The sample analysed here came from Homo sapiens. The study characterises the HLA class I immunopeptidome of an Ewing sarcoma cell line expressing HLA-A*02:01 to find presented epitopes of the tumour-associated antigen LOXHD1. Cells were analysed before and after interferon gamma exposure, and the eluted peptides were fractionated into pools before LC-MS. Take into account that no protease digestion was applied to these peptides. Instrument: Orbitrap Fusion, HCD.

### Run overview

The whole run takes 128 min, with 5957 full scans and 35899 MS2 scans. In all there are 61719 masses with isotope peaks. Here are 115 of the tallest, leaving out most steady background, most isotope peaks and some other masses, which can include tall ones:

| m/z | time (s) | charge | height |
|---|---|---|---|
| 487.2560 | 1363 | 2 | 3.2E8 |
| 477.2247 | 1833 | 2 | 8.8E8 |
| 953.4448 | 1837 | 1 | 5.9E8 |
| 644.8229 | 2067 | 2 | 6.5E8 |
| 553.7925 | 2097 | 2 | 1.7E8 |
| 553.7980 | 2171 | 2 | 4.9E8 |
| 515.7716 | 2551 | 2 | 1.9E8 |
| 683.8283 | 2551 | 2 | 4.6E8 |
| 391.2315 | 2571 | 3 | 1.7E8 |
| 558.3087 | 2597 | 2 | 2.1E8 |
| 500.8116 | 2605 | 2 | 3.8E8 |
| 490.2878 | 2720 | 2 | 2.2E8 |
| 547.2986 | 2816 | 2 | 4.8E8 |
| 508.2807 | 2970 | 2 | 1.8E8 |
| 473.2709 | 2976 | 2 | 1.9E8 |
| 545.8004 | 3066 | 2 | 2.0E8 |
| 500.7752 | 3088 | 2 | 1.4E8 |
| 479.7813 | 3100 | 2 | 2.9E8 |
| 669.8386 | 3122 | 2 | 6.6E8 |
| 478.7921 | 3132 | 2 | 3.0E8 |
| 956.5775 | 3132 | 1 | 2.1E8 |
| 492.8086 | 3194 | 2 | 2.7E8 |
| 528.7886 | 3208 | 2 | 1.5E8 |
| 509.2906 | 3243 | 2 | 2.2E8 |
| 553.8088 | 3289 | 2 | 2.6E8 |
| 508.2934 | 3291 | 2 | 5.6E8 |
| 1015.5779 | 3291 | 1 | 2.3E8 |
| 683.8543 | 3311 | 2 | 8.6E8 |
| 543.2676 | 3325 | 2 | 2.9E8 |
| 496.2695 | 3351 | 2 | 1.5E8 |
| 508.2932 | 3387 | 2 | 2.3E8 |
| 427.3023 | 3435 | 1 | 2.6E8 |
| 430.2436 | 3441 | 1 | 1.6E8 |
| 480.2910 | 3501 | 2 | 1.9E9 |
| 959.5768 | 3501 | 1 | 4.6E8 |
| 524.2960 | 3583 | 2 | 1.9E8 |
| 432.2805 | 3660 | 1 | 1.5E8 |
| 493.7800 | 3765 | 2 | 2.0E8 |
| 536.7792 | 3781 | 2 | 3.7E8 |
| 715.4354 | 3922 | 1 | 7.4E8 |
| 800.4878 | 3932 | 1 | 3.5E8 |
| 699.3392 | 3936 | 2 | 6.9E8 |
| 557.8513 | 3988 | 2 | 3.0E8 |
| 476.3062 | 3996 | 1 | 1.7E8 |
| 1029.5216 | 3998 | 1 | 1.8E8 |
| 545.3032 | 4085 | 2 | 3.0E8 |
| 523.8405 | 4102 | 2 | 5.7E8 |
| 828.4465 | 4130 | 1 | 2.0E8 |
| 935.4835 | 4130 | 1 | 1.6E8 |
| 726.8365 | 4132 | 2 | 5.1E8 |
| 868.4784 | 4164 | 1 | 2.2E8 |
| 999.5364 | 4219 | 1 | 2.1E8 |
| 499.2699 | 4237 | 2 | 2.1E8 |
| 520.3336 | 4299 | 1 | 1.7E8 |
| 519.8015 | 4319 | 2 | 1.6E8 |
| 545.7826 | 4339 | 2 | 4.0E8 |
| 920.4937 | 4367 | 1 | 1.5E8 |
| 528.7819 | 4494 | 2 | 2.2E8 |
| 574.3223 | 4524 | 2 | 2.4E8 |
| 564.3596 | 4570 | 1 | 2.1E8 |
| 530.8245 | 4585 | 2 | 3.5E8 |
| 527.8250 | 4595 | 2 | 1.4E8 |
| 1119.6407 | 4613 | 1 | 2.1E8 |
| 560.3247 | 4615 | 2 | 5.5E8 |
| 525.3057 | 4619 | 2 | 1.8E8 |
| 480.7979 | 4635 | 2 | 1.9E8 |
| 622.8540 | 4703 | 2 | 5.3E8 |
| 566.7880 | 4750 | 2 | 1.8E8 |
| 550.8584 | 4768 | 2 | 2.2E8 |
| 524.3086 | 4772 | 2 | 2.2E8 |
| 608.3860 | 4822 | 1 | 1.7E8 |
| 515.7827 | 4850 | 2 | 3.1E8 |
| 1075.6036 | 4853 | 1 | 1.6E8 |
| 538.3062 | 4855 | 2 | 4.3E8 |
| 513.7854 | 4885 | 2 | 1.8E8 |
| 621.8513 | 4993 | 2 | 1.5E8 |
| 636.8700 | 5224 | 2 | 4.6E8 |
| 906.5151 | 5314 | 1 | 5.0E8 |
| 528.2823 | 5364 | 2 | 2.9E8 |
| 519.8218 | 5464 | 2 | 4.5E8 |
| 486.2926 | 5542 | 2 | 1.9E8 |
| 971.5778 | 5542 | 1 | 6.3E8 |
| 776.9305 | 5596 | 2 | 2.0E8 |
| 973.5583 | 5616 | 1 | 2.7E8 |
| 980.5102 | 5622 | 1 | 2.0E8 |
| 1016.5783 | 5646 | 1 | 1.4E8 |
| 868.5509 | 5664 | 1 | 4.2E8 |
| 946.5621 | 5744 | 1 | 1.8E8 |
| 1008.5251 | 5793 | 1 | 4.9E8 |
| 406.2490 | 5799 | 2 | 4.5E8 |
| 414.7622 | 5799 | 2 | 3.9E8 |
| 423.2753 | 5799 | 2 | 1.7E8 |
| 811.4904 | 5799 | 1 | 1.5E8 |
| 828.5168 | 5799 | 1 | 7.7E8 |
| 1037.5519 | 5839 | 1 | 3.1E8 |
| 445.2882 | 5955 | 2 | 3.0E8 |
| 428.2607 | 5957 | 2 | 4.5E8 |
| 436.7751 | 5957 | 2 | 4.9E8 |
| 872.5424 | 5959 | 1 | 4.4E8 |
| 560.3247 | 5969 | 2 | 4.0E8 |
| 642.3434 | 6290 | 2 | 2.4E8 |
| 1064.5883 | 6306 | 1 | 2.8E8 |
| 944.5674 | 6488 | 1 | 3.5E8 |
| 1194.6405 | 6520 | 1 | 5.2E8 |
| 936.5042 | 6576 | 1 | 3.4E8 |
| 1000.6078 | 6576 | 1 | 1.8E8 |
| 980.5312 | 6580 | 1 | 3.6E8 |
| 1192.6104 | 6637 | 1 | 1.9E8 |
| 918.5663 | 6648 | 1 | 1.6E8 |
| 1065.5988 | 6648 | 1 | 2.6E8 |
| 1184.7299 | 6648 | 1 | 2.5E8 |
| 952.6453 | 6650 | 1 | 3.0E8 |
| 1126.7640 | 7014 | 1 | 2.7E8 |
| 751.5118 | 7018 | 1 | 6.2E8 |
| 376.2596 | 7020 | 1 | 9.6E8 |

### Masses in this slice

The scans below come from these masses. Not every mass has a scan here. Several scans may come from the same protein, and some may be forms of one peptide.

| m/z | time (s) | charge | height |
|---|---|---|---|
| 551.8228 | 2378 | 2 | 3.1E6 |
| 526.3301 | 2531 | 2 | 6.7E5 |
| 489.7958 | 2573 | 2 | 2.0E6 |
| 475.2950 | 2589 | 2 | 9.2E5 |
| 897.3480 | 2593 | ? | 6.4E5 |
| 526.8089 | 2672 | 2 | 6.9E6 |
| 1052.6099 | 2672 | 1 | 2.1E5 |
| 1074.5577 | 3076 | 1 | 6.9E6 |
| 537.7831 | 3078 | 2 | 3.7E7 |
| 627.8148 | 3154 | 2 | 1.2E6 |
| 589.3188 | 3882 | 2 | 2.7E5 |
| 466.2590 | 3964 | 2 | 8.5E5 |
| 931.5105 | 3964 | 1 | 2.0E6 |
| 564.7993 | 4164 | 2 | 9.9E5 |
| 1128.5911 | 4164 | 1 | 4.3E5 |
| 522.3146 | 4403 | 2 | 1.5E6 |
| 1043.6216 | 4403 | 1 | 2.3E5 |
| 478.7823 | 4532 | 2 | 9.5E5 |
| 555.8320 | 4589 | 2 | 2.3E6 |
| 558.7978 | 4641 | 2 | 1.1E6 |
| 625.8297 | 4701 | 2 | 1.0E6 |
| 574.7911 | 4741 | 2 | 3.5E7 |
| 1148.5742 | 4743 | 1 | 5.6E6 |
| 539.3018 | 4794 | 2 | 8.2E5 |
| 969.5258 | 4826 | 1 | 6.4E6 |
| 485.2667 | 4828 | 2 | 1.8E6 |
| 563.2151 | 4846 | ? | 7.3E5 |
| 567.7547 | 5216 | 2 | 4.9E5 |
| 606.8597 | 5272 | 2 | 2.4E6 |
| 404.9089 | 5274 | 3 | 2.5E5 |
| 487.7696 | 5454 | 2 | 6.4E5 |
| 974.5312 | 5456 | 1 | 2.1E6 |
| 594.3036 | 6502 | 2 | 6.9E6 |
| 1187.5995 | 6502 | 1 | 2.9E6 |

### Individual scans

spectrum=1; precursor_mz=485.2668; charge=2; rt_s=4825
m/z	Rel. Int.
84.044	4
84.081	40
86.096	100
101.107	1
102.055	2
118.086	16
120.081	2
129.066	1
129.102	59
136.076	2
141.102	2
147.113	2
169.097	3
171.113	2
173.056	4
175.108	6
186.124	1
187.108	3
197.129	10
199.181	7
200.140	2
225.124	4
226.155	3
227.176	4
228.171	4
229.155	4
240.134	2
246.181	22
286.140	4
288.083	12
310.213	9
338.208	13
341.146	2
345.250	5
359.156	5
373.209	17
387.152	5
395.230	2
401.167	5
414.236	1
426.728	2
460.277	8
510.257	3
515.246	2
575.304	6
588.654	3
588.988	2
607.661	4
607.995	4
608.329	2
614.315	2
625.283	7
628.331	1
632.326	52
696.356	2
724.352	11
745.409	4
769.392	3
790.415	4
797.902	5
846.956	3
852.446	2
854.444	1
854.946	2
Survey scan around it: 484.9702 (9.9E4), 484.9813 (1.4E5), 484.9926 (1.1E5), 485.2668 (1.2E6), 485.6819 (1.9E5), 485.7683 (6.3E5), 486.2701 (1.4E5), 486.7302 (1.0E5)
Proposed sequence: [Gln->pyro-Glu]-QLIGDDVKV
Estimated confidence: 0.99
Source protein: Vacuolar protein sorting-associated protein 29 (VPS29, Q9UBQ0)
Peak labels:
84.044  a1
84.081  imm(K-NH3)
86.096  imm(L/I)
101.107  imm(K)
118.086  y1
171.113  IG internal
173.056  GD internal
197.129  a2
199.181  LI-CO internal
225.124  b2
227.176  LI internal
228.171  y2-H2O
229.155  y2-NH3
246.181  y2
286.140  IGD internal
288.083  GDD internal
310.213  a3
338.208  b3
345.250  y3
373.209  y7^2
387.152  GDDV internal
395.230  b4
401.167  IGDD internal
426.728  b8^2
460.277  y4
510.257  b5
575.304  y5
614.315  y6-H2O
625.283  b6
632.326  y6
696.356  a7
724.352  b7
745.409  y7
852.446  b8

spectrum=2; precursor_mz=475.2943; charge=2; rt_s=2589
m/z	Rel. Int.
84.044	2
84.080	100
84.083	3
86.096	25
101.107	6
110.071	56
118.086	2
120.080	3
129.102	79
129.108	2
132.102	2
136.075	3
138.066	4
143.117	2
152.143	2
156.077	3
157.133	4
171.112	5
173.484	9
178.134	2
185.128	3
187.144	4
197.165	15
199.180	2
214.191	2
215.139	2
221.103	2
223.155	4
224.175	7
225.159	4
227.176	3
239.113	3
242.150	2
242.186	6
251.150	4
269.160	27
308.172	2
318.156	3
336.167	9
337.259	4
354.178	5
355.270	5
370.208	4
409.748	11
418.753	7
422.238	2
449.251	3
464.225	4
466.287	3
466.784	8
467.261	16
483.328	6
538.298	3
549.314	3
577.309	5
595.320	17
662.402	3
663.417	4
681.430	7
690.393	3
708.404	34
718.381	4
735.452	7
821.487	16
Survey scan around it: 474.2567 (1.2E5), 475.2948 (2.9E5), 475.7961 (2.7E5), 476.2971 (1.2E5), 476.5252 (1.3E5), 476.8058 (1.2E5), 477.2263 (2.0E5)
Proposed sequence: KLLGAPTHI
Estimated confidence: 0.99
Source protein: Mediator of RNA polymerase II transcription subunit 14 (MED14, O60244)
Peak labels:
84.080  imm(K-NH3)
86.096  imm(L/I)
101.107  a1
110.071  imm(H)
132.102  y1
143.117  LG-CO internal
171.112  LG internal
199.180  LL-CO internal
214.191  a2
221.103  TH-H2O internal
224.175  b2-H2O
225.159  b2-NH3
227.176  LL internal
239.113  TH internal
242.150  LGA internal
242.186  b2
251.150  y2-H2O
269.160  y2
318.156  PTH-H2O internal
336.167  PTH internal
337.259  b3-H2O
355.270  b3
370.208  y3
409.748  b8^2
449.251  y4-H2O
466.287  precursor-H2O^2
466.784  precursor-NH3^2
467.261  y4
483.328  b5
538.298  y5
577.309  y6-H2O
595.320  y6
663.417  b7-H2O
681.430  b7
690.393  y7-H2O
708.404  y7
821.487  y8

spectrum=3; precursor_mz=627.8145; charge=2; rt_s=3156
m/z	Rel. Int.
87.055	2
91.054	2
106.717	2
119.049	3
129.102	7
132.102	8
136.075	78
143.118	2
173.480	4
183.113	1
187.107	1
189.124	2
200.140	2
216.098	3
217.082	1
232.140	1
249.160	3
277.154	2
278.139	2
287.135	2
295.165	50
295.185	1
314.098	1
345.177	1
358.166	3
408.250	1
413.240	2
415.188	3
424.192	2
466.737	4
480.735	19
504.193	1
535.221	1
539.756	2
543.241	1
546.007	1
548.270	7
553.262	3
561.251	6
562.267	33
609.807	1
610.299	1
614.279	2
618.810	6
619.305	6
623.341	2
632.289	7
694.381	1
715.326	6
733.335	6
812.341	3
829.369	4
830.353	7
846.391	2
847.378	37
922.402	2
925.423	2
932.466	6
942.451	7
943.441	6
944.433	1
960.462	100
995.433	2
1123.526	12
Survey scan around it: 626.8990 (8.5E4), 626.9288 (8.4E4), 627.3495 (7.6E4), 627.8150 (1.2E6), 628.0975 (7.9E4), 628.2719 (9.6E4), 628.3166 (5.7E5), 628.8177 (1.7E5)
Proposed sequence: KTDSEATNIYL
Estimated confidence: 0.99
Source protein: RecQ-like DNA helicase BLM (BLM, P54132)
Peak labels:
87.055  imm(N)
132.102  y1
136.075  imm(Y)
216.098  TN internal
217.082  TD internal
277.154  y2-H2O
287.135  ATN internal
295.165  y2
345.177  b3
358.166  b7-H2O^2
408.250  y3
424.192  b8^2
480.735  b9^2
543.241  b5-H2O
553.262  b10-H2O^2
561.251  b5
562.267  b10^2
614.279  b6-H2O
618.810  precursor-H2O^2
619.305  precursor-NH3^2
623.341  y5
632.289  b6
694.381  y6
715.326  b7-H2O
733.335  b7
829.369  b8-H2O
830.353  b8-NH3
847.378  b8
932.466  a9
942.451  b9-H2O
943.441  b9-NH3
960.462  b9
1123.526  b10

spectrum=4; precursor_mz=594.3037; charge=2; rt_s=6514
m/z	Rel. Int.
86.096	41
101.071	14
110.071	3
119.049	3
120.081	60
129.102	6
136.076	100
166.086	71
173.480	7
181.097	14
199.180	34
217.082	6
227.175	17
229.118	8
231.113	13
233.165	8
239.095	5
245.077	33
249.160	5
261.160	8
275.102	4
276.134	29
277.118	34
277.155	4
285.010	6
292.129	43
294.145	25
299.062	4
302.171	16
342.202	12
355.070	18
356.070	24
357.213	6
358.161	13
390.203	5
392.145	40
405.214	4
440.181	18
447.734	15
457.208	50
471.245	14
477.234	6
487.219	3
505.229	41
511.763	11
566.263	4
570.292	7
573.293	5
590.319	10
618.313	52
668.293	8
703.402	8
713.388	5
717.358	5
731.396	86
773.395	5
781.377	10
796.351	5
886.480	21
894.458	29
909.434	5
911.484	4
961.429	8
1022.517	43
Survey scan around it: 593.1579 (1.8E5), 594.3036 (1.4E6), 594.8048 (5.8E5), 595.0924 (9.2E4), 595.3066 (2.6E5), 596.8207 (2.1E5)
Proposed sequence: IIDEFIYQF
Estimated confidence: 0.99
Source protein: Eukaryotic translation initiation factor 3 subunit L (EIF3L, Q9Y262)
Peak labels:
86.096  imm(L/I)
101.071  imm(Q)
120.081  imm(F)
136.076  imm(Y)
166.086  y1
199.180  a2
217.082  DE-CO internal
227.175  b2
229.118  ID internal
233.165  FI-CO internal
245.077  DE internal
249.160  IY-CO internal
261.160  FI internal
276.134  y2-H2O
277.118  y2-NH3
277.155  IY internal
292.129  YQ internal
294.145  y2
342.202  b3
358.161  IDE internal
390.203  EFI internal
392.145  DEF internal
405.214  IYQ internal
440.181  y3-NH3
457.208  y3
471.245  b4
505.229  IDEF internal
570.292  y4
590.319  a5
618.313  b5
703.402  a6
713.388  b6-H2O
717.358  y5
731.396  b6
894.458  b7
961.429  y7
1022.517  b8

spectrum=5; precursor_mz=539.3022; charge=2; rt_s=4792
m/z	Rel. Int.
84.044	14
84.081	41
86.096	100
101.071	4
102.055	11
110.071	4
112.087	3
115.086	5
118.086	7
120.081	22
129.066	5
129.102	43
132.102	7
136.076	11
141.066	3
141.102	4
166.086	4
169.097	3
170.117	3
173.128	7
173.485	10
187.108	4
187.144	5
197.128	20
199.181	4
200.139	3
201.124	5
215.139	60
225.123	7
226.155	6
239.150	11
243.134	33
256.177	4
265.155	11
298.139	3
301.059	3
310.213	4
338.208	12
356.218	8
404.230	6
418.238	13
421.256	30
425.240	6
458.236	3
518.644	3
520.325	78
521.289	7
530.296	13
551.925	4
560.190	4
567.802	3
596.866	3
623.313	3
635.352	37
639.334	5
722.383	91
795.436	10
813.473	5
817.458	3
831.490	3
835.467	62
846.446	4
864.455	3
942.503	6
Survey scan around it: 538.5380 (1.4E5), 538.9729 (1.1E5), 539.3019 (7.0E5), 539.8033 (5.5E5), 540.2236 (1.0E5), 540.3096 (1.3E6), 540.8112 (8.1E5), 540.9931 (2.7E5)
Proposed sequence: ELLSDVRFV
Estimated confidence: 0.99
Source protein: BTB/POZ domain-containing protein 1 (BTBD1, Q9H0C5)
Peak labels:
84.044  imm(E-H2O)
86.096  imm(L/I)
102.055  a1
112.087  imm(R-NH3)
118.086  y1
120.081  imm(F)
173.128  LS-CO internal
201.124  LS internal
215.139  a2
225.123  b2-H2O
243.134  b2
256.177  VR internal
265.155  y2
338.208  b3-H2O
356.218  b3
404.230  y3-NH3
418.238  y7^2
421.256  y3
425.240  b4-H2O
458.236  SDVR internal
520.325  y4
530.296  precursor-H2O^2
635.352  y5
639.334  b6-H2O
722.383  y6
795.436  b7-H2O
817.458  y7-H2O
835.467  y7
942.503  b8-H2O

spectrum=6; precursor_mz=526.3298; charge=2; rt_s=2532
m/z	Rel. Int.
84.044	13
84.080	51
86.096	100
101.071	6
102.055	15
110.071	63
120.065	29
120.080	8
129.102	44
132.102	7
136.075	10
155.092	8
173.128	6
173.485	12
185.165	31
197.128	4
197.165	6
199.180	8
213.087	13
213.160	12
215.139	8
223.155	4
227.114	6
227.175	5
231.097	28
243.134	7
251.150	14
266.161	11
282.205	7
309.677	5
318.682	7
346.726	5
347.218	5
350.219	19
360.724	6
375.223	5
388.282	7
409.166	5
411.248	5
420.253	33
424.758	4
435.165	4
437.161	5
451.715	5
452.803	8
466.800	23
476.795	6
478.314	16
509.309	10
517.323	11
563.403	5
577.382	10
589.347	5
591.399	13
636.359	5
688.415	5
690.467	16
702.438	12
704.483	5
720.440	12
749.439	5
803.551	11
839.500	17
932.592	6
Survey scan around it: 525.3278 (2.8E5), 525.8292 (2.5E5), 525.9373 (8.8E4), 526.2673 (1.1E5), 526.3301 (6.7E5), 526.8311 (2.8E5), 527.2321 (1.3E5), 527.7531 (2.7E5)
Proposed sequence: VLHKVLLET
Estimated confidence: 0.99
Source protein: Protein polybromo-1 (PBRM1, Q86U86)
Peak labels:
84.044  imm(E-H2O)
84.080  imm(K-NH3)
86.096  imm(L/I)
102.055  y1-H2O
110.071  imm(H)
120.065  y1
185.165  a2
199.180  LL-CO internal
213.160  b2
215.139  LE-CO internal
223.155  LH-CO internal
227.175  LL internal
231.097  y2-H2O
243.134  LE internal
251.150  LH internal
266.161  HK internal
350.219  b3
411.248  y7-H2O^2
420.253  y7^2
466.800  b8^2
476.795  y8^2
478.314  b4
517.323  precursor-H2O^2
577.382  b5
690.467  b6
702.438  y6
803.551  b7
839.500  y7
932.592  b8

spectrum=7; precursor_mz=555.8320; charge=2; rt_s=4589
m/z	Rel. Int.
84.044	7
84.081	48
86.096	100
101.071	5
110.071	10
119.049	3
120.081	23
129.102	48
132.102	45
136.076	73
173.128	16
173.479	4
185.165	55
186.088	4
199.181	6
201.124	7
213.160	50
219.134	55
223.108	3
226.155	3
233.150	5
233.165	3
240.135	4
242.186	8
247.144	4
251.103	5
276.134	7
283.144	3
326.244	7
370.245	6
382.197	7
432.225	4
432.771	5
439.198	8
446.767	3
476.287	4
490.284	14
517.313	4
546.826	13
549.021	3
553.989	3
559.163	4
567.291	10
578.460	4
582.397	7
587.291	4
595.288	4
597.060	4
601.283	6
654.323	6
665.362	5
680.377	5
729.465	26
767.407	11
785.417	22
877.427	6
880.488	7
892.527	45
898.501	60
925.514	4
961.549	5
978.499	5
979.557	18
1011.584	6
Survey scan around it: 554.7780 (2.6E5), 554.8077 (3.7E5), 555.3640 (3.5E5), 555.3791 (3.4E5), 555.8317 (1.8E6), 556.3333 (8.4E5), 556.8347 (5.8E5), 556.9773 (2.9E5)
Proposed sequence: VLIKQFYSL
Estimated confidence: 0.99
Source protein: Protein MON2 homolog (MON2, Q7Z3U7)
Peak labels:
84.044  imm(Q-NH3)
84.081  imm(K-NH3)
86.096  imm(L/I)
101.071  imm(Q)
120.081  imm(F)
132.102  y1
136.076  imm(Y)
185.165  a2
201.124  y2-H2O
213.160  b2
219.134  y2
223.108  YS-CO internal
242.186  IK internal
251.103  YS internal
276.134  QF internal
326.244  b3
370.245  IKQ internal
382.197  y3
439.198  QFY internal
446.767  b7^2
490.284  b8^2
517.313  IKQF internal
546.826  precursor-H2O^2
567.291  KQFY internal
582.397  b5
729.465  b6
767.407  y6-H2O
785.417  y6
880.488  y7-H2O
892.527  b7
898.501  y7
961.549  b8-H2O
979.557  b8
1011.584  y8

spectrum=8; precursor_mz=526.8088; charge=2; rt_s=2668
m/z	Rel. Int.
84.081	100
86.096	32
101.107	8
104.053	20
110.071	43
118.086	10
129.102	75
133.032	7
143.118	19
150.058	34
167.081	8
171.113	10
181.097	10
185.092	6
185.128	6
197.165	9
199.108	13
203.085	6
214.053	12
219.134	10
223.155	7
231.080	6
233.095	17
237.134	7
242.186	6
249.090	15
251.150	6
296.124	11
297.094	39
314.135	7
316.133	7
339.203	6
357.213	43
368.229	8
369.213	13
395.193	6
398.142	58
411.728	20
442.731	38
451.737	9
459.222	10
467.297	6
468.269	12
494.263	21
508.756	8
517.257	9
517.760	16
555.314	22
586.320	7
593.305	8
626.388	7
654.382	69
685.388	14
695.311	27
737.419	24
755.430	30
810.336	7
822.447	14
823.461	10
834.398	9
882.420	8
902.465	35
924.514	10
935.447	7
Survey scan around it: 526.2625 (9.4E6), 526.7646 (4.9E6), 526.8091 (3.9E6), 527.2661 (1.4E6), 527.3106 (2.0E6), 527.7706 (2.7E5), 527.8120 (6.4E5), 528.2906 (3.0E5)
Proposed sequence: KTLAGDVHIV
Estimated confidence: 0.99
Source protein: Vacuolar protein sorting-associated protein 29 (VPS29, Q9UBQ0)
Peak labels:
84.081  imm(K-NH3)
86.096  imm(L/I)
101.107  a1
110.071  imm(H)
118.086  y1
368.229  y3
411.728  b8^2
467.297  y4
468.269  b9^2
586.320  b6
685.388  b7
822.447  b8
823.461  y8
924.514  y9
Likely interfering peptide: KIDPTVTM[Oxidation]M, 2+, precursor 526.26. Ions: y1 150.058, b2 242.186, y2 297.094, b3 357.213, y3 398.142, b5 555.314, b6 654.382, y6 695.311, b7 755.430, y7 810.336, b8 902.465

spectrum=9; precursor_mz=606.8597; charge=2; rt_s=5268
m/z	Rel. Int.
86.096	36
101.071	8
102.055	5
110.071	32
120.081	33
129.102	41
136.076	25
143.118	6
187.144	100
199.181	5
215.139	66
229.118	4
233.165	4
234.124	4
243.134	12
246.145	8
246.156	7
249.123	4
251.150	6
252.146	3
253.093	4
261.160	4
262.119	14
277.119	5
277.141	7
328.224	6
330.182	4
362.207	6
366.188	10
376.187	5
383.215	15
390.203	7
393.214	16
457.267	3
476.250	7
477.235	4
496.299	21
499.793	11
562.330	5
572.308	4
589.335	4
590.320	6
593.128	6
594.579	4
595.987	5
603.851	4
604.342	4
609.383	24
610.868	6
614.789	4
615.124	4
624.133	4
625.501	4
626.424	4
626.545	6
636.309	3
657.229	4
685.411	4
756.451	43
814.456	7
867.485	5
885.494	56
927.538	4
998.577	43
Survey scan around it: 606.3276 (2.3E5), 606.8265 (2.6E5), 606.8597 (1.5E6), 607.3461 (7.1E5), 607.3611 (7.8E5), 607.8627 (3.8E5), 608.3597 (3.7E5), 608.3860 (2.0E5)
Proposed sequence: TLIEFLLHRA
Estimated confidence: 0.99
Source protein: Mediator of RNA polymerase II transcription subunit 14 (MED14, O60244)
Peak labels:
86.096  imm(L/I)
102.055  imm(E)
110.071  imm(H)
120.081  imm(F)
187.144  a2
215.139  b2
233.165  FL-CO internal
243.134  IE internal
246.156  y2
249.123  EF-CO internal
251.150  LH internal
261.160  FL internal
277.119  EF internal
328.224  b3
366.188  y3-NH3
383.215  y3
390.203  IEF internal
457.267  b4
496.299  y4
499.793  y8^2
562.330  b9^2
609.383  y5
756.451  y6
867.485  y7-H2O
885.494  y7
998.577  y8

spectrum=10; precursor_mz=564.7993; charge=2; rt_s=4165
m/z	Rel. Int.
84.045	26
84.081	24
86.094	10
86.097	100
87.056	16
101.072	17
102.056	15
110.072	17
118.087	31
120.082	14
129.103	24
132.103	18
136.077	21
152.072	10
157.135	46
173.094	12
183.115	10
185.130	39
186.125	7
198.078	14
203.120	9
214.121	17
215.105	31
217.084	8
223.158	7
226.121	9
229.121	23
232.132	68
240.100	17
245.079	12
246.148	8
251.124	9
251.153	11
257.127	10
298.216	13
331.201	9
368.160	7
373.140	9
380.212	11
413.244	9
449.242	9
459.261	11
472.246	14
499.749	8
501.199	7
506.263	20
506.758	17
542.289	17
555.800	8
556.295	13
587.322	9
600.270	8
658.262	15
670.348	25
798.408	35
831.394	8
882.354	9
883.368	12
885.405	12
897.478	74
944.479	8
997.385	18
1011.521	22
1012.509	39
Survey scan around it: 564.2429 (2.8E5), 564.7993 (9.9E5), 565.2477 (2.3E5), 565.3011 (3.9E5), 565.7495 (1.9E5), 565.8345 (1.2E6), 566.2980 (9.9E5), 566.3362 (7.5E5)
Proposed sequence: ALLDEQQVNV
Estimated confidence: 0.99
Source protein: DNA-binding protein inhibitor ID-1 (ID1, P41134)
Peak labels:
84.045  imm(E-H2O)
86.097  imm(L/I)
87.056  imm(N)
101.072  imm(Q)
102.056  imm(E)
118.087  y1
157.135  a2
185.130  b2
214.121  y2-H2O
215.105  y2-NH3
217.084  DE-CO internal
229.121  LD internal
232.132  y2
245.079  DE internal
257.127  QQ internal
298.216  b3
331.201  y3
373.140  DEQ internal
413.244  b4
459.261  y4
501.199  DEQQ internal
542.289  b5
555.800  precursor-H2O^2
556.295  precursor-NH3^2
587.322  y5
670.348  b6
798.408  b7
831.394  y7
897.478  b8
944.479  y8
1011.521  b9

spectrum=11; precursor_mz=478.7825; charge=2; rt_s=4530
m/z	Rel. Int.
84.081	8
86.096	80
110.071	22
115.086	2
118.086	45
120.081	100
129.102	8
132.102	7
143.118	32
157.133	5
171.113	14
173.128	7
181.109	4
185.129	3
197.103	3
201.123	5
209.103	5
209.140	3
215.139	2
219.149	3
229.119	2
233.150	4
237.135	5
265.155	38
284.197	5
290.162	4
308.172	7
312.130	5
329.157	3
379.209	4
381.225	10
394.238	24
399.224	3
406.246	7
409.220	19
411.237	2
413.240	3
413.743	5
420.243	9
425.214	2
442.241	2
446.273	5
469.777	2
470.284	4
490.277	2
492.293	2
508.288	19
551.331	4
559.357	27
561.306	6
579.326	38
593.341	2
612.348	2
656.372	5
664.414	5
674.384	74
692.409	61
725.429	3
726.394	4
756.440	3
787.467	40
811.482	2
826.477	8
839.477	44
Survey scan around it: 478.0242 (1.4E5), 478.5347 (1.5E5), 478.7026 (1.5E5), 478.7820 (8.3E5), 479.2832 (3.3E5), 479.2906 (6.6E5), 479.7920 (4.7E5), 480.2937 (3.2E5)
Proposed sequence: SLAHVAIFV
Estimated confidence: 0.99
Source protein: Short transient receptor potential channel 1 (TRPC1, P48995)
Peak labels:
86.096  imm(L/I)
110.071  imm(H)
118.086  y1
120.081  imm(F)
157.133  LA-CO internal
173.128  a2
181.109  AH-CO internal
185.129  LA internal
201.123  b2
209.103  AH internal
209.140  HV-CO internal
237.135  HV internal
265.155  y2
308.172  AHV internal
379.209  AHVA internal
381.225  a4
409.220  b4
411.237  b8-H2O^2
420.243  b8^2
469.777  precursor-H2O^2
490.277  b5-H2O
508.288  b5
551.331  a6
579.326  b6
664.414  a7
692.409  b7
756.440  y7
811.482  a8
839.477  b8
Likely interfering peptide: GLIDGRLTI, 2+, precursor 479.29. Ions: y1 132.102, b2 171.113, y2 233.150, b3 284.197, b4 399.224, y5 559.357, b6 612.348, y6 674.384, b7 725.429, y7 787.467, b8 826.477

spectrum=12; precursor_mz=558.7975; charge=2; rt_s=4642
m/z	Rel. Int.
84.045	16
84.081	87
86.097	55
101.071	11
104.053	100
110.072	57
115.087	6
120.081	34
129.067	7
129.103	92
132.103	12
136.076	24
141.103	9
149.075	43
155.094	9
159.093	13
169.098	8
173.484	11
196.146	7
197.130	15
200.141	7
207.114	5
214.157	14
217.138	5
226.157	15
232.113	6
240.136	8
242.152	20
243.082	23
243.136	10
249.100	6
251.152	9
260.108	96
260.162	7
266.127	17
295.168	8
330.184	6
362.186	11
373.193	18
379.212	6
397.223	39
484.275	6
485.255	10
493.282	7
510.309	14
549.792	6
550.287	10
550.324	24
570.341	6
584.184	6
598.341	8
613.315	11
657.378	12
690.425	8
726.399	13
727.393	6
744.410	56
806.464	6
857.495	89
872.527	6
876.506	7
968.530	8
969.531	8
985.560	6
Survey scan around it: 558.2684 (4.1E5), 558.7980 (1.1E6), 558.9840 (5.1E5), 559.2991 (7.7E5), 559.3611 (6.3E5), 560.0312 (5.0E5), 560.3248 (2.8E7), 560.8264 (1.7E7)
Proposed sequence: MQISFIHQL
Estimated confidence: 0.99
Source protein: Mediator of RNA polymerase II transcription subunit 14 (MED14, O60244)
Peak labels:
84.045  imm(Q-NH3)
86.097  imm(L/I)
101.071  imm(Q)
104.053  imm(M)
110.072  imm(H)
120.081  imm(F)
132.103  y1
232.113  a2
242.152  y2-H2O
243.082  b2-NH3
243.136  y2-NH3
251.152  IH internal
260.108  b2
260.162  y2
266.127  HQ internal
373.193  b3
379.212  y3-H2O
397.223  y3
484.275  y8-H2O^2
485.255  SFIH internal
493.282  y8^2
510.309  y4
549.792  precursor-H2O^2
550.287  precursor-NH3^2
657.378  y5
726.399  y6-H2O
744.410  y6
857.495  y7
968.530  y8-NH3
969.531  y8-NH3 isotope
985.560  y8

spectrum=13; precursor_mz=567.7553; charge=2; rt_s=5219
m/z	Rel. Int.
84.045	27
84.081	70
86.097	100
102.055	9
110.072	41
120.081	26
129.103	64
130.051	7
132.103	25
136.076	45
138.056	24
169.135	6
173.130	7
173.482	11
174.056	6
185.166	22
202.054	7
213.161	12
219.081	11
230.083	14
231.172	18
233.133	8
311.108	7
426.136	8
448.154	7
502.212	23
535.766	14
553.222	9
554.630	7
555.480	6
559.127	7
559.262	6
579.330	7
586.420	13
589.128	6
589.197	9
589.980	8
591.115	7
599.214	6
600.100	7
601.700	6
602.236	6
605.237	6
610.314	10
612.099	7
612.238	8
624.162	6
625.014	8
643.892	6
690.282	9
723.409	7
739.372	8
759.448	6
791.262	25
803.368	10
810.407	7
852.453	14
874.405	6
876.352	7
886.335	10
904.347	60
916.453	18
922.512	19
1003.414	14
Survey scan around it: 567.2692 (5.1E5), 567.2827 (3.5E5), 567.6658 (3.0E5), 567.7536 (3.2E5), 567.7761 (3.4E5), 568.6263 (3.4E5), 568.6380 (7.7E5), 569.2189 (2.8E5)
Proposed sequence: YM[Oxidation]DSYDIVL
Estimated confidence: 0.99
Source protein: 7-methylguanosine phosphate-specific 5'-nucleotidase (NT5C3B, Q969T7) (or a close relative)
Peak labels:
86.097  imm(L/I)
132.103  y1
136.076  imm(Y)
213.161  y2-H2O
231.172  y2
311.108  b2
426.136  b3
612.238  b5-CH4SO
791.262  b6
876.352  a7
886.335  b7-H2O
904.347  b7
1003.414  b8

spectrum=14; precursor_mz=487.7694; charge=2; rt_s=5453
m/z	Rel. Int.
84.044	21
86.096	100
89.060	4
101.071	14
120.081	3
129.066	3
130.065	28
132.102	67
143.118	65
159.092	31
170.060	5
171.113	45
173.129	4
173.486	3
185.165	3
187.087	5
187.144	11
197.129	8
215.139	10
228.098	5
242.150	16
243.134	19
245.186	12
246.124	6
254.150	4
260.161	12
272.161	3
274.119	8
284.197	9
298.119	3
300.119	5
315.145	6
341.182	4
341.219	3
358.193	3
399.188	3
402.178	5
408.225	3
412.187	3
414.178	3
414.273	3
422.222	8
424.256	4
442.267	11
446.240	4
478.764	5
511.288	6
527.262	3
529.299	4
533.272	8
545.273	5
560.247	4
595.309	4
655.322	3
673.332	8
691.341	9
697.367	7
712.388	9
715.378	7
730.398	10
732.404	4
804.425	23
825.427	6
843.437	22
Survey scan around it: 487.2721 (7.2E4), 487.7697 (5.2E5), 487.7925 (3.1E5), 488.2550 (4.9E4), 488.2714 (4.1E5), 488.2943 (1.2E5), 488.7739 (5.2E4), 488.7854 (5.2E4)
Proposed sequence: AVLGTSWQL
Estimated confidence: 0.99
Source protein: Protein MON2 homolog (MON2, Q7Z3U7)
Peak labels:
84.044  imm(Q-NH3)
86.096  imm(L/I)
101.071  imm(Q)
132.102  y1
143.118  a2
159.092  imm(W)
171.113  b2
242.150  y2-H2O
243.134  y2-NH3
246.124  SW-CO internal
254.150  LGT-H2O internal
260.161  y2
272.161  LGT internal
274.119  SW internal
284.197  b3
315.145  WQ internal
341.219  b4
402.178  SWQ internal
414.273  a5
424.256  b5-H2O
442.267  b5
446.240  y3
478.764  precursor-H2O^2
511.288  b6-H2O
529.299  b6
533.272  y4
673.332  y6-H2O
691.341  y6
697.367  b7-H2O
715.378  b7
804.425  y7
825.427  b8-H2O
843.437  b8

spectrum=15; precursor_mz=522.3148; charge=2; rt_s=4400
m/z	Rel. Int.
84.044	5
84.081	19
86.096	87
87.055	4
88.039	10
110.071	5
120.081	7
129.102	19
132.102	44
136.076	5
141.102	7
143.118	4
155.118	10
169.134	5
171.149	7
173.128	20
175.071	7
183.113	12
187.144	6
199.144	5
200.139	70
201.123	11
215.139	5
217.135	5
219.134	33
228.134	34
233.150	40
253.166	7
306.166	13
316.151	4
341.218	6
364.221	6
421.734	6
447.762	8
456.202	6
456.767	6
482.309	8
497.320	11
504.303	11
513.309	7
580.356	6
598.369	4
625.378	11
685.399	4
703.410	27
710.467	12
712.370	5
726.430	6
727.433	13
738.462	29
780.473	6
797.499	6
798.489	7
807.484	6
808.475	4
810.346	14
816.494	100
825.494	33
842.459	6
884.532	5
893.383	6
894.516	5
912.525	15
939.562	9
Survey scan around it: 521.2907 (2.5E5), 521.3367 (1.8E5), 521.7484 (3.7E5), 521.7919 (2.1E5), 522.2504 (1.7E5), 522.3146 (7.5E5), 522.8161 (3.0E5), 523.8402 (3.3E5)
Proposed sequence: NIIRQLSSL
Estimated confidence: 0.99
Source protein: Actin-binding protein WASF1 (WASF1, Q92558)
Peak labels:
84.044  imm(Q-NH3)
86.096  imm(L/I)
87.055  a1
132.102  y1
175.071  SS internal
200.139  a2
201.123  y2-H2O
219.134  y2
228.134  b2
306.166  y3
341.218  b3
447.762  b8-H2O^2
456.767  b8^2
497.320  b4
513.309  precursor-H2O^2
625.378  b5
685.399  y6-H2O
703.410  y6
710.467  a6
738.462  b6
797.499  a7
798.489  y7-H2O
807.484  b7-H2O
808.475  b7-NH3
816.494  y7
825.494  b7
884.532  a8
894.516  b8-H2O
912.525  b8

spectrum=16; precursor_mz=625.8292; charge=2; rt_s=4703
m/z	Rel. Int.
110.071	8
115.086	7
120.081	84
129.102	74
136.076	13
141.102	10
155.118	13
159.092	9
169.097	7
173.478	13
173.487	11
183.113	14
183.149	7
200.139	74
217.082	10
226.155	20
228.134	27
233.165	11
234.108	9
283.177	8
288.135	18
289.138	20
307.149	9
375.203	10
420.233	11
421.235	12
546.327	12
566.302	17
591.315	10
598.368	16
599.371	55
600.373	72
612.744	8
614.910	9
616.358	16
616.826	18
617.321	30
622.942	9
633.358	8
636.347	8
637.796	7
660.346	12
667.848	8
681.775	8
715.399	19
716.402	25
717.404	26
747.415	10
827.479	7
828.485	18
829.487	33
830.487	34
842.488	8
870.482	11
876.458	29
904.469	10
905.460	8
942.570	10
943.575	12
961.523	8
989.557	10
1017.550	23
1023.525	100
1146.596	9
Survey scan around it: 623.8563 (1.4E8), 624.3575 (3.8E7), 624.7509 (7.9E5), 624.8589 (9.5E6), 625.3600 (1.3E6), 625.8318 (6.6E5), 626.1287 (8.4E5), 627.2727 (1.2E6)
Proposed sequence: NLFERPLFNT
Estimated confidence: 0.99
Source protein: RecQ-like DNA helicase BLM (BLM, P54132)
Peak labels:
120.081  imm(F)
200.139  a2
217.082  y2-NH3
228.134  b2
234.108  y2
375.203  b3
566.302  b9^2
591.315  y5
616.826  precursor-H2O^2
617.321  precursor-NH3^2
660.346  b5
747.415  y6
842.488  a7
870.482  b7
876.458  y7
989.557  a8
1017.550  b8
1023.525  y8

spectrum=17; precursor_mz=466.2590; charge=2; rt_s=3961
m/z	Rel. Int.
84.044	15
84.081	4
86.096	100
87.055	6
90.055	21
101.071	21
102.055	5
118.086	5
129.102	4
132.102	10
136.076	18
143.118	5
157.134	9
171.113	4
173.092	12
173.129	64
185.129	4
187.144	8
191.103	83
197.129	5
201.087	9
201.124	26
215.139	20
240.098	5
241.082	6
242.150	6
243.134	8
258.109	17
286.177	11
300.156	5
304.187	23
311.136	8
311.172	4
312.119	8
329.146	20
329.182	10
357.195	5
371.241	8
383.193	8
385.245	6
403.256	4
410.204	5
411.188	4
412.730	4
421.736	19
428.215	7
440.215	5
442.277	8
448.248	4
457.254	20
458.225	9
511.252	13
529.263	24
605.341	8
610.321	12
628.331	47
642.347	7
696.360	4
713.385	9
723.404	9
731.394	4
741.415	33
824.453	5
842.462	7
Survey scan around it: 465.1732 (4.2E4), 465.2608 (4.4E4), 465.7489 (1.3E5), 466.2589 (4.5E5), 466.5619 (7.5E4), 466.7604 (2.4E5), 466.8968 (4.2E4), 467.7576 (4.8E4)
Proposed sequence: SLQEAVLTA
Estimated confidence: 0.99
Source protein: Protein MON2 homolog (MON2, Q7Z3U7)
Peak labels:
84.044  imm(E-H2O)
86.096  imm(L/I)
90.055  y1
101.071  imm(Q)
102.055  imm(E)
143.118  AV-CO internal
171.113  AV internal
173.092  y2-H2O
173.129  a2
187.144  LT-CO internal
191.103  y2
197.129  LT-H2O internal
201.087  EA internal
201.124  b2
215.139  LT internal
240.098  QE-H2O internal
242.150  LQ internal
258.109  QE internal
286.177  y3-H2O
300.156  EAV internal
304.187  y3
311.136  QEA-H2O internal
311.172  b3-H2O
329.146  QEA internal
329.182  b3
385.245  y4-H2O
403.256  y4
428.215  QEAV internal
440.215  b4-H2O
457.254  precursor-H2O^2
458.225  b4
511.252  b5-H2O
529.263  b5
610.321  b6-H2O
628.331  b6
713.385  y7-H2O
723.404  b7-H2O
731.394  y7
741.415  b7
824.453  b8-H2O
842.462  b8

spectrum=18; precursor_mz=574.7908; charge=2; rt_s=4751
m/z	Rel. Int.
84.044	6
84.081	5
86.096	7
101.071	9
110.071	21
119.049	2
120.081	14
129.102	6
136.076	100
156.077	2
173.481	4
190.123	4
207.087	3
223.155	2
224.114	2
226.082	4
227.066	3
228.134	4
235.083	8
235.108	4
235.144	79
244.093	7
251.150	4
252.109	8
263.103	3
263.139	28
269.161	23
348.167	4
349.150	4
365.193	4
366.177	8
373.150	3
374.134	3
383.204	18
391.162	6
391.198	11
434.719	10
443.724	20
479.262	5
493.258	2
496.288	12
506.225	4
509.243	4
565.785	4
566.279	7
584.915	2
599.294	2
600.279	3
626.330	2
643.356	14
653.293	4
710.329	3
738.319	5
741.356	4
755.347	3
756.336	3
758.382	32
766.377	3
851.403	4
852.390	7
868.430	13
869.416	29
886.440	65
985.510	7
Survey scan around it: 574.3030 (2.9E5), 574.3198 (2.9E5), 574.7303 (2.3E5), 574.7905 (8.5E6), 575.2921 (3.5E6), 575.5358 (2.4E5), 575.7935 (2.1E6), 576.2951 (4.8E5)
Proposed sequence: YVQDFLNHL
Estimated confidence: 0.99
Source protein: Polyadenylate-binding protein-interacting protein 1 (PAIP1, Q9H074)
Peak labels:
84.044  imm(Q-NH3)
86.096  imm(L/I)
101.071  imm(Q)
110.071  imm(H)
120.081  imm(F)
136.076  imm(Y)
224.114  NH-CO internal
228.134  VQ internal
235.108  DF-CO internal
235.144  a2
244.093  QD internal
251.150  y2-H2O
252.109  NH internal
263.103  DF internal
263.139  b2
269.161  y2
365.193  y3-H2O
366.177  y3-NH3
383.204  y3
391.162  QDF internal
391.198  b3
434.719  y7-H2O^2
443.724  y7^2
479.262  y4-NH3
493.258  y8^2
496.288  y4
506.225  b4
509.243  b8^2
565.785  precursor-H2O^2
566.279  precursor-NH3^2
626.330  y5-NH3
643.356  y5
653.293  b5
741.356  y6-NH3
758.382  y6
766.377  b6
868.430  y7-H2O
869.416  y7-NH3
886.440  y7
985.510  y8

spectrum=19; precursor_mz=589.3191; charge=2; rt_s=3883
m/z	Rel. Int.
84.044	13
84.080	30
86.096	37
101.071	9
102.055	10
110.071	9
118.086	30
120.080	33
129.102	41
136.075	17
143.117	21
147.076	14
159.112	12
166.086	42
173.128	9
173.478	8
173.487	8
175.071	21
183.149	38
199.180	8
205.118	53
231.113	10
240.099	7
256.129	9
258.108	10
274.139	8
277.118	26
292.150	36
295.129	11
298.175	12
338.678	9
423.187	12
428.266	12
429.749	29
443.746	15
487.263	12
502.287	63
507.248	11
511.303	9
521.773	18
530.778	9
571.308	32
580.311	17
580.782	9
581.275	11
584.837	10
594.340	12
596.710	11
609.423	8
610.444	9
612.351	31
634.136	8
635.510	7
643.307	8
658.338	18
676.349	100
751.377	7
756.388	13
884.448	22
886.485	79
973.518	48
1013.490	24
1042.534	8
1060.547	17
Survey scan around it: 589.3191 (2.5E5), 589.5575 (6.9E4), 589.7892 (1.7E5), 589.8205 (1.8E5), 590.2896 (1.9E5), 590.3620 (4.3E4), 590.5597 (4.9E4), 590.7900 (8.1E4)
Proposed sequence: KLWTM[Oxidation]PISSV
Estimated confidence: 0.99
Source protein: Protein polybromo-1 (PBRM1, Q86U86)
Peak labels:
84.080  imm(K-NH3)
86.096  imm(L/I)
118.086  y1
147.076  SS-CO internal
175.071  SS internal
205.118  y2
274.139  y3-H2O
292.150  y3
298.175  PIS internal
338.678  b5^2
428.266  b3
443.746  b7^2
487.263  b8^2
502.287  y5
511.303  b4-H2O
521.773  b9-H2O^2
530.778  b9^2
580.311  precursor-H2O^2
612.351  b5-CH4SO
658.338  b5-H2O
676.349  b5
886.485  b7
973.518  b8
1042.534  b9-H2O
1060.547  b9
Likely interfering peptide: AVEQNTLQEF, 2+, precursor 589.79. Ions: y1 166.086, y2 295.129, y3 423.187, b6 643.307, b7 756.388, b8 884.448, b9 1013.490

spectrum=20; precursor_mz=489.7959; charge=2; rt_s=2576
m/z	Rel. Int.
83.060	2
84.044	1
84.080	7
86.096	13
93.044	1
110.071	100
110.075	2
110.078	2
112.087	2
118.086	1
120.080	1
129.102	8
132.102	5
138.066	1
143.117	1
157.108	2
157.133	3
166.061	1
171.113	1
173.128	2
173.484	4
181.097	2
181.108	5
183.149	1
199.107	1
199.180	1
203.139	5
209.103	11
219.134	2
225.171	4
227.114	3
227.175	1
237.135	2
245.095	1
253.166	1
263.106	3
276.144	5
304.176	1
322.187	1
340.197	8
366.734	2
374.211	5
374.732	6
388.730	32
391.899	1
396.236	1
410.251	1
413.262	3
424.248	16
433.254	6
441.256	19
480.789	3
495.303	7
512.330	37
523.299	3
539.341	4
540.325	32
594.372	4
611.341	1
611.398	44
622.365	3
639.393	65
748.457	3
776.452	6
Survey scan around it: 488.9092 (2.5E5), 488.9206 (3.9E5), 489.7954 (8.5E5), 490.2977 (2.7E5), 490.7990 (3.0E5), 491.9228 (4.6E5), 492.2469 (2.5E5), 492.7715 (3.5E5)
Proposed sequence: RLGNVVHAI
Estimated confidence: 0.99
Source protein: Peroxisomal membrane protein 11A (PEX11A, O75192)
Peak labels:
86.096  imm(L/I)
110.071  imm(H)
112.087  imm(R-NH3)
132.102  y1
143.117  LG-CO internal
171.113  LG internal
181.108  HA-CO internal
203.139  y2
209.103  HA internal
237.135  VH internal
253.166  b2-NH3
322.187  y3-H2O
340.197  y3
388.730  b7^2
413.262  a4
424.248  b8^2
441.256  b4
480.789  precursor-H2O^2
512.330  a5
523.299  b5-NH3
540.325  b5
611.398  a6
622.365  b6-NH3
639.393  b6
748.457  a7
776.452  b7

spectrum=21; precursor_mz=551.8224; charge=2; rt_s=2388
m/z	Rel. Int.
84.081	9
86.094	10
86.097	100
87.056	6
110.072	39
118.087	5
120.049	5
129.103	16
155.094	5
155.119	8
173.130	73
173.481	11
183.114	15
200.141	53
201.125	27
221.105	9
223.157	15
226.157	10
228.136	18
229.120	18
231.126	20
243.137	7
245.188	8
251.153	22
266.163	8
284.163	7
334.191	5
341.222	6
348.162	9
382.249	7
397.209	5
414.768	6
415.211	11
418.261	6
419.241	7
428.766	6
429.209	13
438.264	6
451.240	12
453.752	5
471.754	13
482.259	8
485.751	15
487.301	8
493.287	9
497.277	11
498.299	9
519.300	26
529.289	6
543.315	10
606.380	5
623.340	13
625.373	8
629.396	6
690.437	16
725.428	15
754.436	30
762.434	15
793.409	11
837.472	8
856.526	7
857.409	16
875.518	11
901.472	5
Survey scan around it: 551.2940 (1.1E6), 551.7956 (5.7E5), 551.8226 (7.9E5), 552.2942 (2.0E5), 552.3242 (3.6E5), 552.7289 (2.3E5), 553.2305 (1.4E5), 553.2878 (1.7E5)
Proposed sequence: NLLHKHIEV
Estimated confidence: 0.99
Source protein: Actin-binding protein WASF1 (WASF1, Q92558)
Peak labels:
84.081  imm(K-NH3)
86.097  imm(L/I)
87.056  a1
110.072  imm(H)
118.087  y1
200.141  a2
223.157  LH-CO internal
228.136  b2
229.120  y2-H2O
243.137  IE internal
251.153  LH internal
266.163  HK internal
341.222  b3
428.766  b7^2
438.264  y7^2
493.287  b8^2
497.277  y4
543.315  precursor-NH3^2
606.380  b5
625.373  y5
725.428  b6-H2O
762.434  y6
856.526  b7
875.518  y7

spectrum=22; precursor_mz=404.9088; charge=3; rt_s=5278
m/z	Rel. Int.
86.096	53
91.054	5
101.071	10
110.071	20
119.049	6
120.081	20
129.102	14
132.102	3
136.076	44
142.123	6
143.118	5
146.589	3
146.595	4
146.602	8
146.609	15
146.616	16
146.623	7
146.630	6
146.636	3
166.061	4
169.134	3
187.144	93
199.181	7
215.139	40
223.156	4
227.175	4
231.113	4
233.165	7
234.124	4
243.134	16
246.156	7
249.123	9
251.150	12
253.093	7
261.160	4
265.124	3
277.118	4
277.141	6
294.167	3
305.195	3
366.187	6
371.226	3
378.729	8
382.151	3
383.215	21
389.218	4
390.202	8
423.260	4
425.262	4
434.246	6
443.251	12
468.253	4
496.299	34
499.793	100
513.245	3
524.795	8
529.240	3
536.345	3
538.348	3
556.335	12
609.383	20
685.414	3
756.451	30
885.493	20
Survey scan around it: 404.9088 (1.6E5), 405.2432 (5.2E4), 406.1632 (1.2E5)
Same neutral mass as scan 9, in a different charge state and at about the same time. Recurring here: scan 9's b2, y2, y3, y4, y5, y6, y7 and y8^2.
Proposed sequence: TLIEFLLHRA
Estimated confidence: 0.99
Source protein: Mediator of RNA polymerase II transcription subunit 14 (MED14, O60244)
Peak labels:
86.096  imm(L/I)
110.071  imm(H)
120.081  imm(F)
187.144  a2
199.181  LI-CO internal
215.139  b2
223.156  LH-CO internal
227.175  LI internal
233.165  FL-CO internal
243.134  IE internal
246.156  y2
249.123  EF-CO internal
251.150  LH internal
261.160  FL internal
277.118  EF internal
294.167  HR internal
305.195  y5^2
366.187  y3-NH3
371.226  y9^3
378.729  y6^2
383.215  y3
390.202  IEF internal
434.246  y7-H2O^2
443.251  y7^2
496.299  y4
499.793  y8^2
556.335  y9^2
609.383  y5
756.451  y6
885.493  y7

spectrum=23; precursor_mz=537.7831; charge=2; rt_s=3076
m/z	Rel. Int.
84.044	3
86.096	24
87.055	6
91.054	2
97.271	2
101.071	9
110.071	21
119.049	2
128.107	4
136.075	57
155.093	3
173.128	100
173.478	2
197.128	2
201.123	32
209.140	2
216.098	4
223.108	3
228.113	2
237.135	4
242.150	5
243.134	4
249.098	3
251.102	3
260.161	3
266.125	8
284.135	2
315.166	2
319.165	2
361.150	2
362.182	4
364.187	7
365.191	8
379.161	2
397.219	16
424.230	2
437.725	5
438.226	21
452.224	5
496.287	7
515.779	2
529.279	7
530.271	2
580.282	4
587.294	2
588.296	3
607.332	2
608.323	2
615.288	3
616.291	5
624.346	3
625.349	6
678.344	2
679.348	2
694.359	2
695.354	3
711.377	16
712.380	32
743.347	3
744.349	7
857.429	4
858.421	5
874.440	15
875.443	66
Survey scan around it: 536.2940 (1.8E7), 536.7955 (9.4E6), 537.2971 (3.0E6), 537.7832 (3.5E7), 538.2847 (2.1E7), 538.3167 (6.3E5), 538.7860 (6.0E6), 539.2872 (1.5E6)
Proposed sequence: SLYSQVHQI
Estimated confidence: 0.99
Source protein: Mediator of RNA polymerase II transcription subunit 12 (MED12, Q93074)
Peak labels:
84.044  imm(Q-NH3)
86.096  imm(L/I)
101.071  imm(Q)
110.071  imm(H)
136.075  imm(Y)
173.128  a2
201.123  b2
209.140  VH-CO internal
216.098  SQ internal
223.108  YS-CO internal
237.135  VH internal
242.150  y2-H2O
243.134  y2-NH3
251.102  YS internal
260.161  y2
266.125  HQ internal
315.166  SQV internal
361.150  YSQ-H2O internal
364.187  b3
365.191  QVH internal
379.161  YSQ internal
397.219  y3
437.725  y7^2
452.224  SQVH internal
496.287  y4
624.346  y5
678.344  b6
694.359  y6-NH3
711.377  y6
874.440  y7

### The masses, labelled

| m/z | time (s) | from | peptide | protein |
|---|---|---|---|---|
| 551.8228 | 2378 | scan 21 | NLLHKHIEV | WASF1 |
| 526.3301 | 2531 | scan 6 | VLHKVLLET | PBRM1 |
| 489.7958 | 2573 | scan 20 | RLGNVVHAI | PEX11A |
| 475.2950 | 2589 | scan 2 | KLLGAPTHI | MED14 |
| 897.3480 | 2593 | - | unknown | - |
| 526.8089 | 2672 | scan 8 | KTLAGDVHIV | VPS29 |
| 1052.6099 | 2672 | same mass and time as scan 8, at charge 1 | KTLAGDVHIV | VPS29 |
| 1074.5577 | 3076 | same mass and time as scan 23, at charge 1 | SLYSQVHQI | MED12 |
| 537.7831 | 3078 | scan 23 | SLYSQVHQI | MED12 |
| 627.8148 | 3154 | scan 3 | KTDSEATNIYL | BLM |
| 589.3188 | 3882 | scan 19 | KLWTM[Oxidation]PISSV | PBRM1 |
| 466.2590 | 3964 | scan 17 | SLQEAVLTA | MON2 |
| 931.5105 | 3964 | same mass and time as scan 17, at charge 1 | SLQEAVLTA | MON2 |
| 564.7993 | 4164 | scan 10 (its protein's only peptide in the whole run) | ALLDEQQVNV | ID1 (rests on one peptide) |
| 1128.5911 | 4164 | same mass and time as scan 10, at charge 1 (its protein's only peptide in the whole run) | ALLDEQQVNV | ID1 (rests on one peptide) |
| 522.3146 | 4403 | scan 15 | NIIRQLSSL | WASF1 |
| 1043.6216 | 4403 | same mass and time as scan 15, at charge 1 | NIIRQLSSL | WASF1 |
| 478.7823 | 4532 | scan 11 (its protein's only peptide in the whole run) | SLAHVAIFV | TRPC1 (rests on one peptide) |
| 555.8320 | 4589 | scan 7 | VLIKQFYSL | MON2 |
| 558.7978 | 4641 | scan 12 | MQISFIHQL | MED14 |
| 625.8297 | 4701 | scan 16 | NLFERPLFNT | BLM |
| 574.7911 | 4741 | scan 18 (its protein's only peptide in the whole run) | YVQDFLNHL | PAIP1 (rests on one peptide) |
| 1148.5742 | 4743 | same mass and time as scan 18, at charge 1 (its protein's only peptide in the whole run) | YVQDFLNHL | PAIP1 (rests on one peptide) |
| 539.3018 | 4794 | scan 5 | ELLSDVRFV | BTBD1 |
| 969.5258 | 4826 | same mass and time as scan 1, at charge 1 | [Gln->pyro-Glu]-QLIGDDVKV | VPS29 |
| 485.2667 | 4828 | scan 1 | [Gln->pyro-Glu]-QLIGDDVKV | VPS29 |
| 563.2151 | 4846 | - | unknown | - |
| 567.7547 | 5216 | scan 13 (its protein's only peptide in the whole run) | YM[Oxidation]DSYDIVL | NT5C3B (or a close relative) (rests on one peptide) |
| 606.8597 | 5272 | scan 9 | TLIEFLLHRA | MED14 |
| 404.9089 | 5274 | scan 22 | TLIEFLLHRA | MED14 |
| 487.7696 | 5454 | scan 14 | AVLGTSWQL | MON2 |
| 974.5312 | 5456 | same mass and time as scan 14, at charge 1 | AVLGTSWQL | MON2 |
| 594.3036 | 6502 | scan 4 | IIDEFIYQF | EIF3L |
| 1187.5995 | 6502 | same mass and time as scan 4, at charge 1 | IIDEFIYQF | EIF3L |

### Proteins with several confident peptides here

- Scans 1 and 8: 2 peptides of Vacuolar protein sorting-associated protein 29 (VPS29, Q9UBQ0). These scans cover residues 50-59 and 166-174 of its 182 residues.
- Scans 2, 9, 12 and 22: 3 peptides of Mediator of RNA polymerase II transcription subunit 14 (MED14, O60244). These scans cover residues 53-62, 269-277 and 1304-1312 of its 1454 residues.
- Scans 3 and 16: 2 peptides of RecQ-like DNA helicase BLM (BLM, P54132). These scans cover residues 485-494 and 741-751 of its 1417 residues.
- Scans 6 and 19: 2 peptides of Protein polybromo-1 (PBRM1, Q86U86). These scans cover residues 751-759 and 1074-1083 of its 1689 residues.
- Scans 7, 14 and 17: 3 peptides of Protein MON2 homolog (MON2, Q7Z3U7). These scans cover residues 319-327, 692-700 and 1330-1338 of its 1717 residues.
- Scans 15 and 21: 2 peptides of Actin-binding protein WASF1 (WASF1, Q92558). These scans cover residues 36-44 and 219-227 of its 559 residues.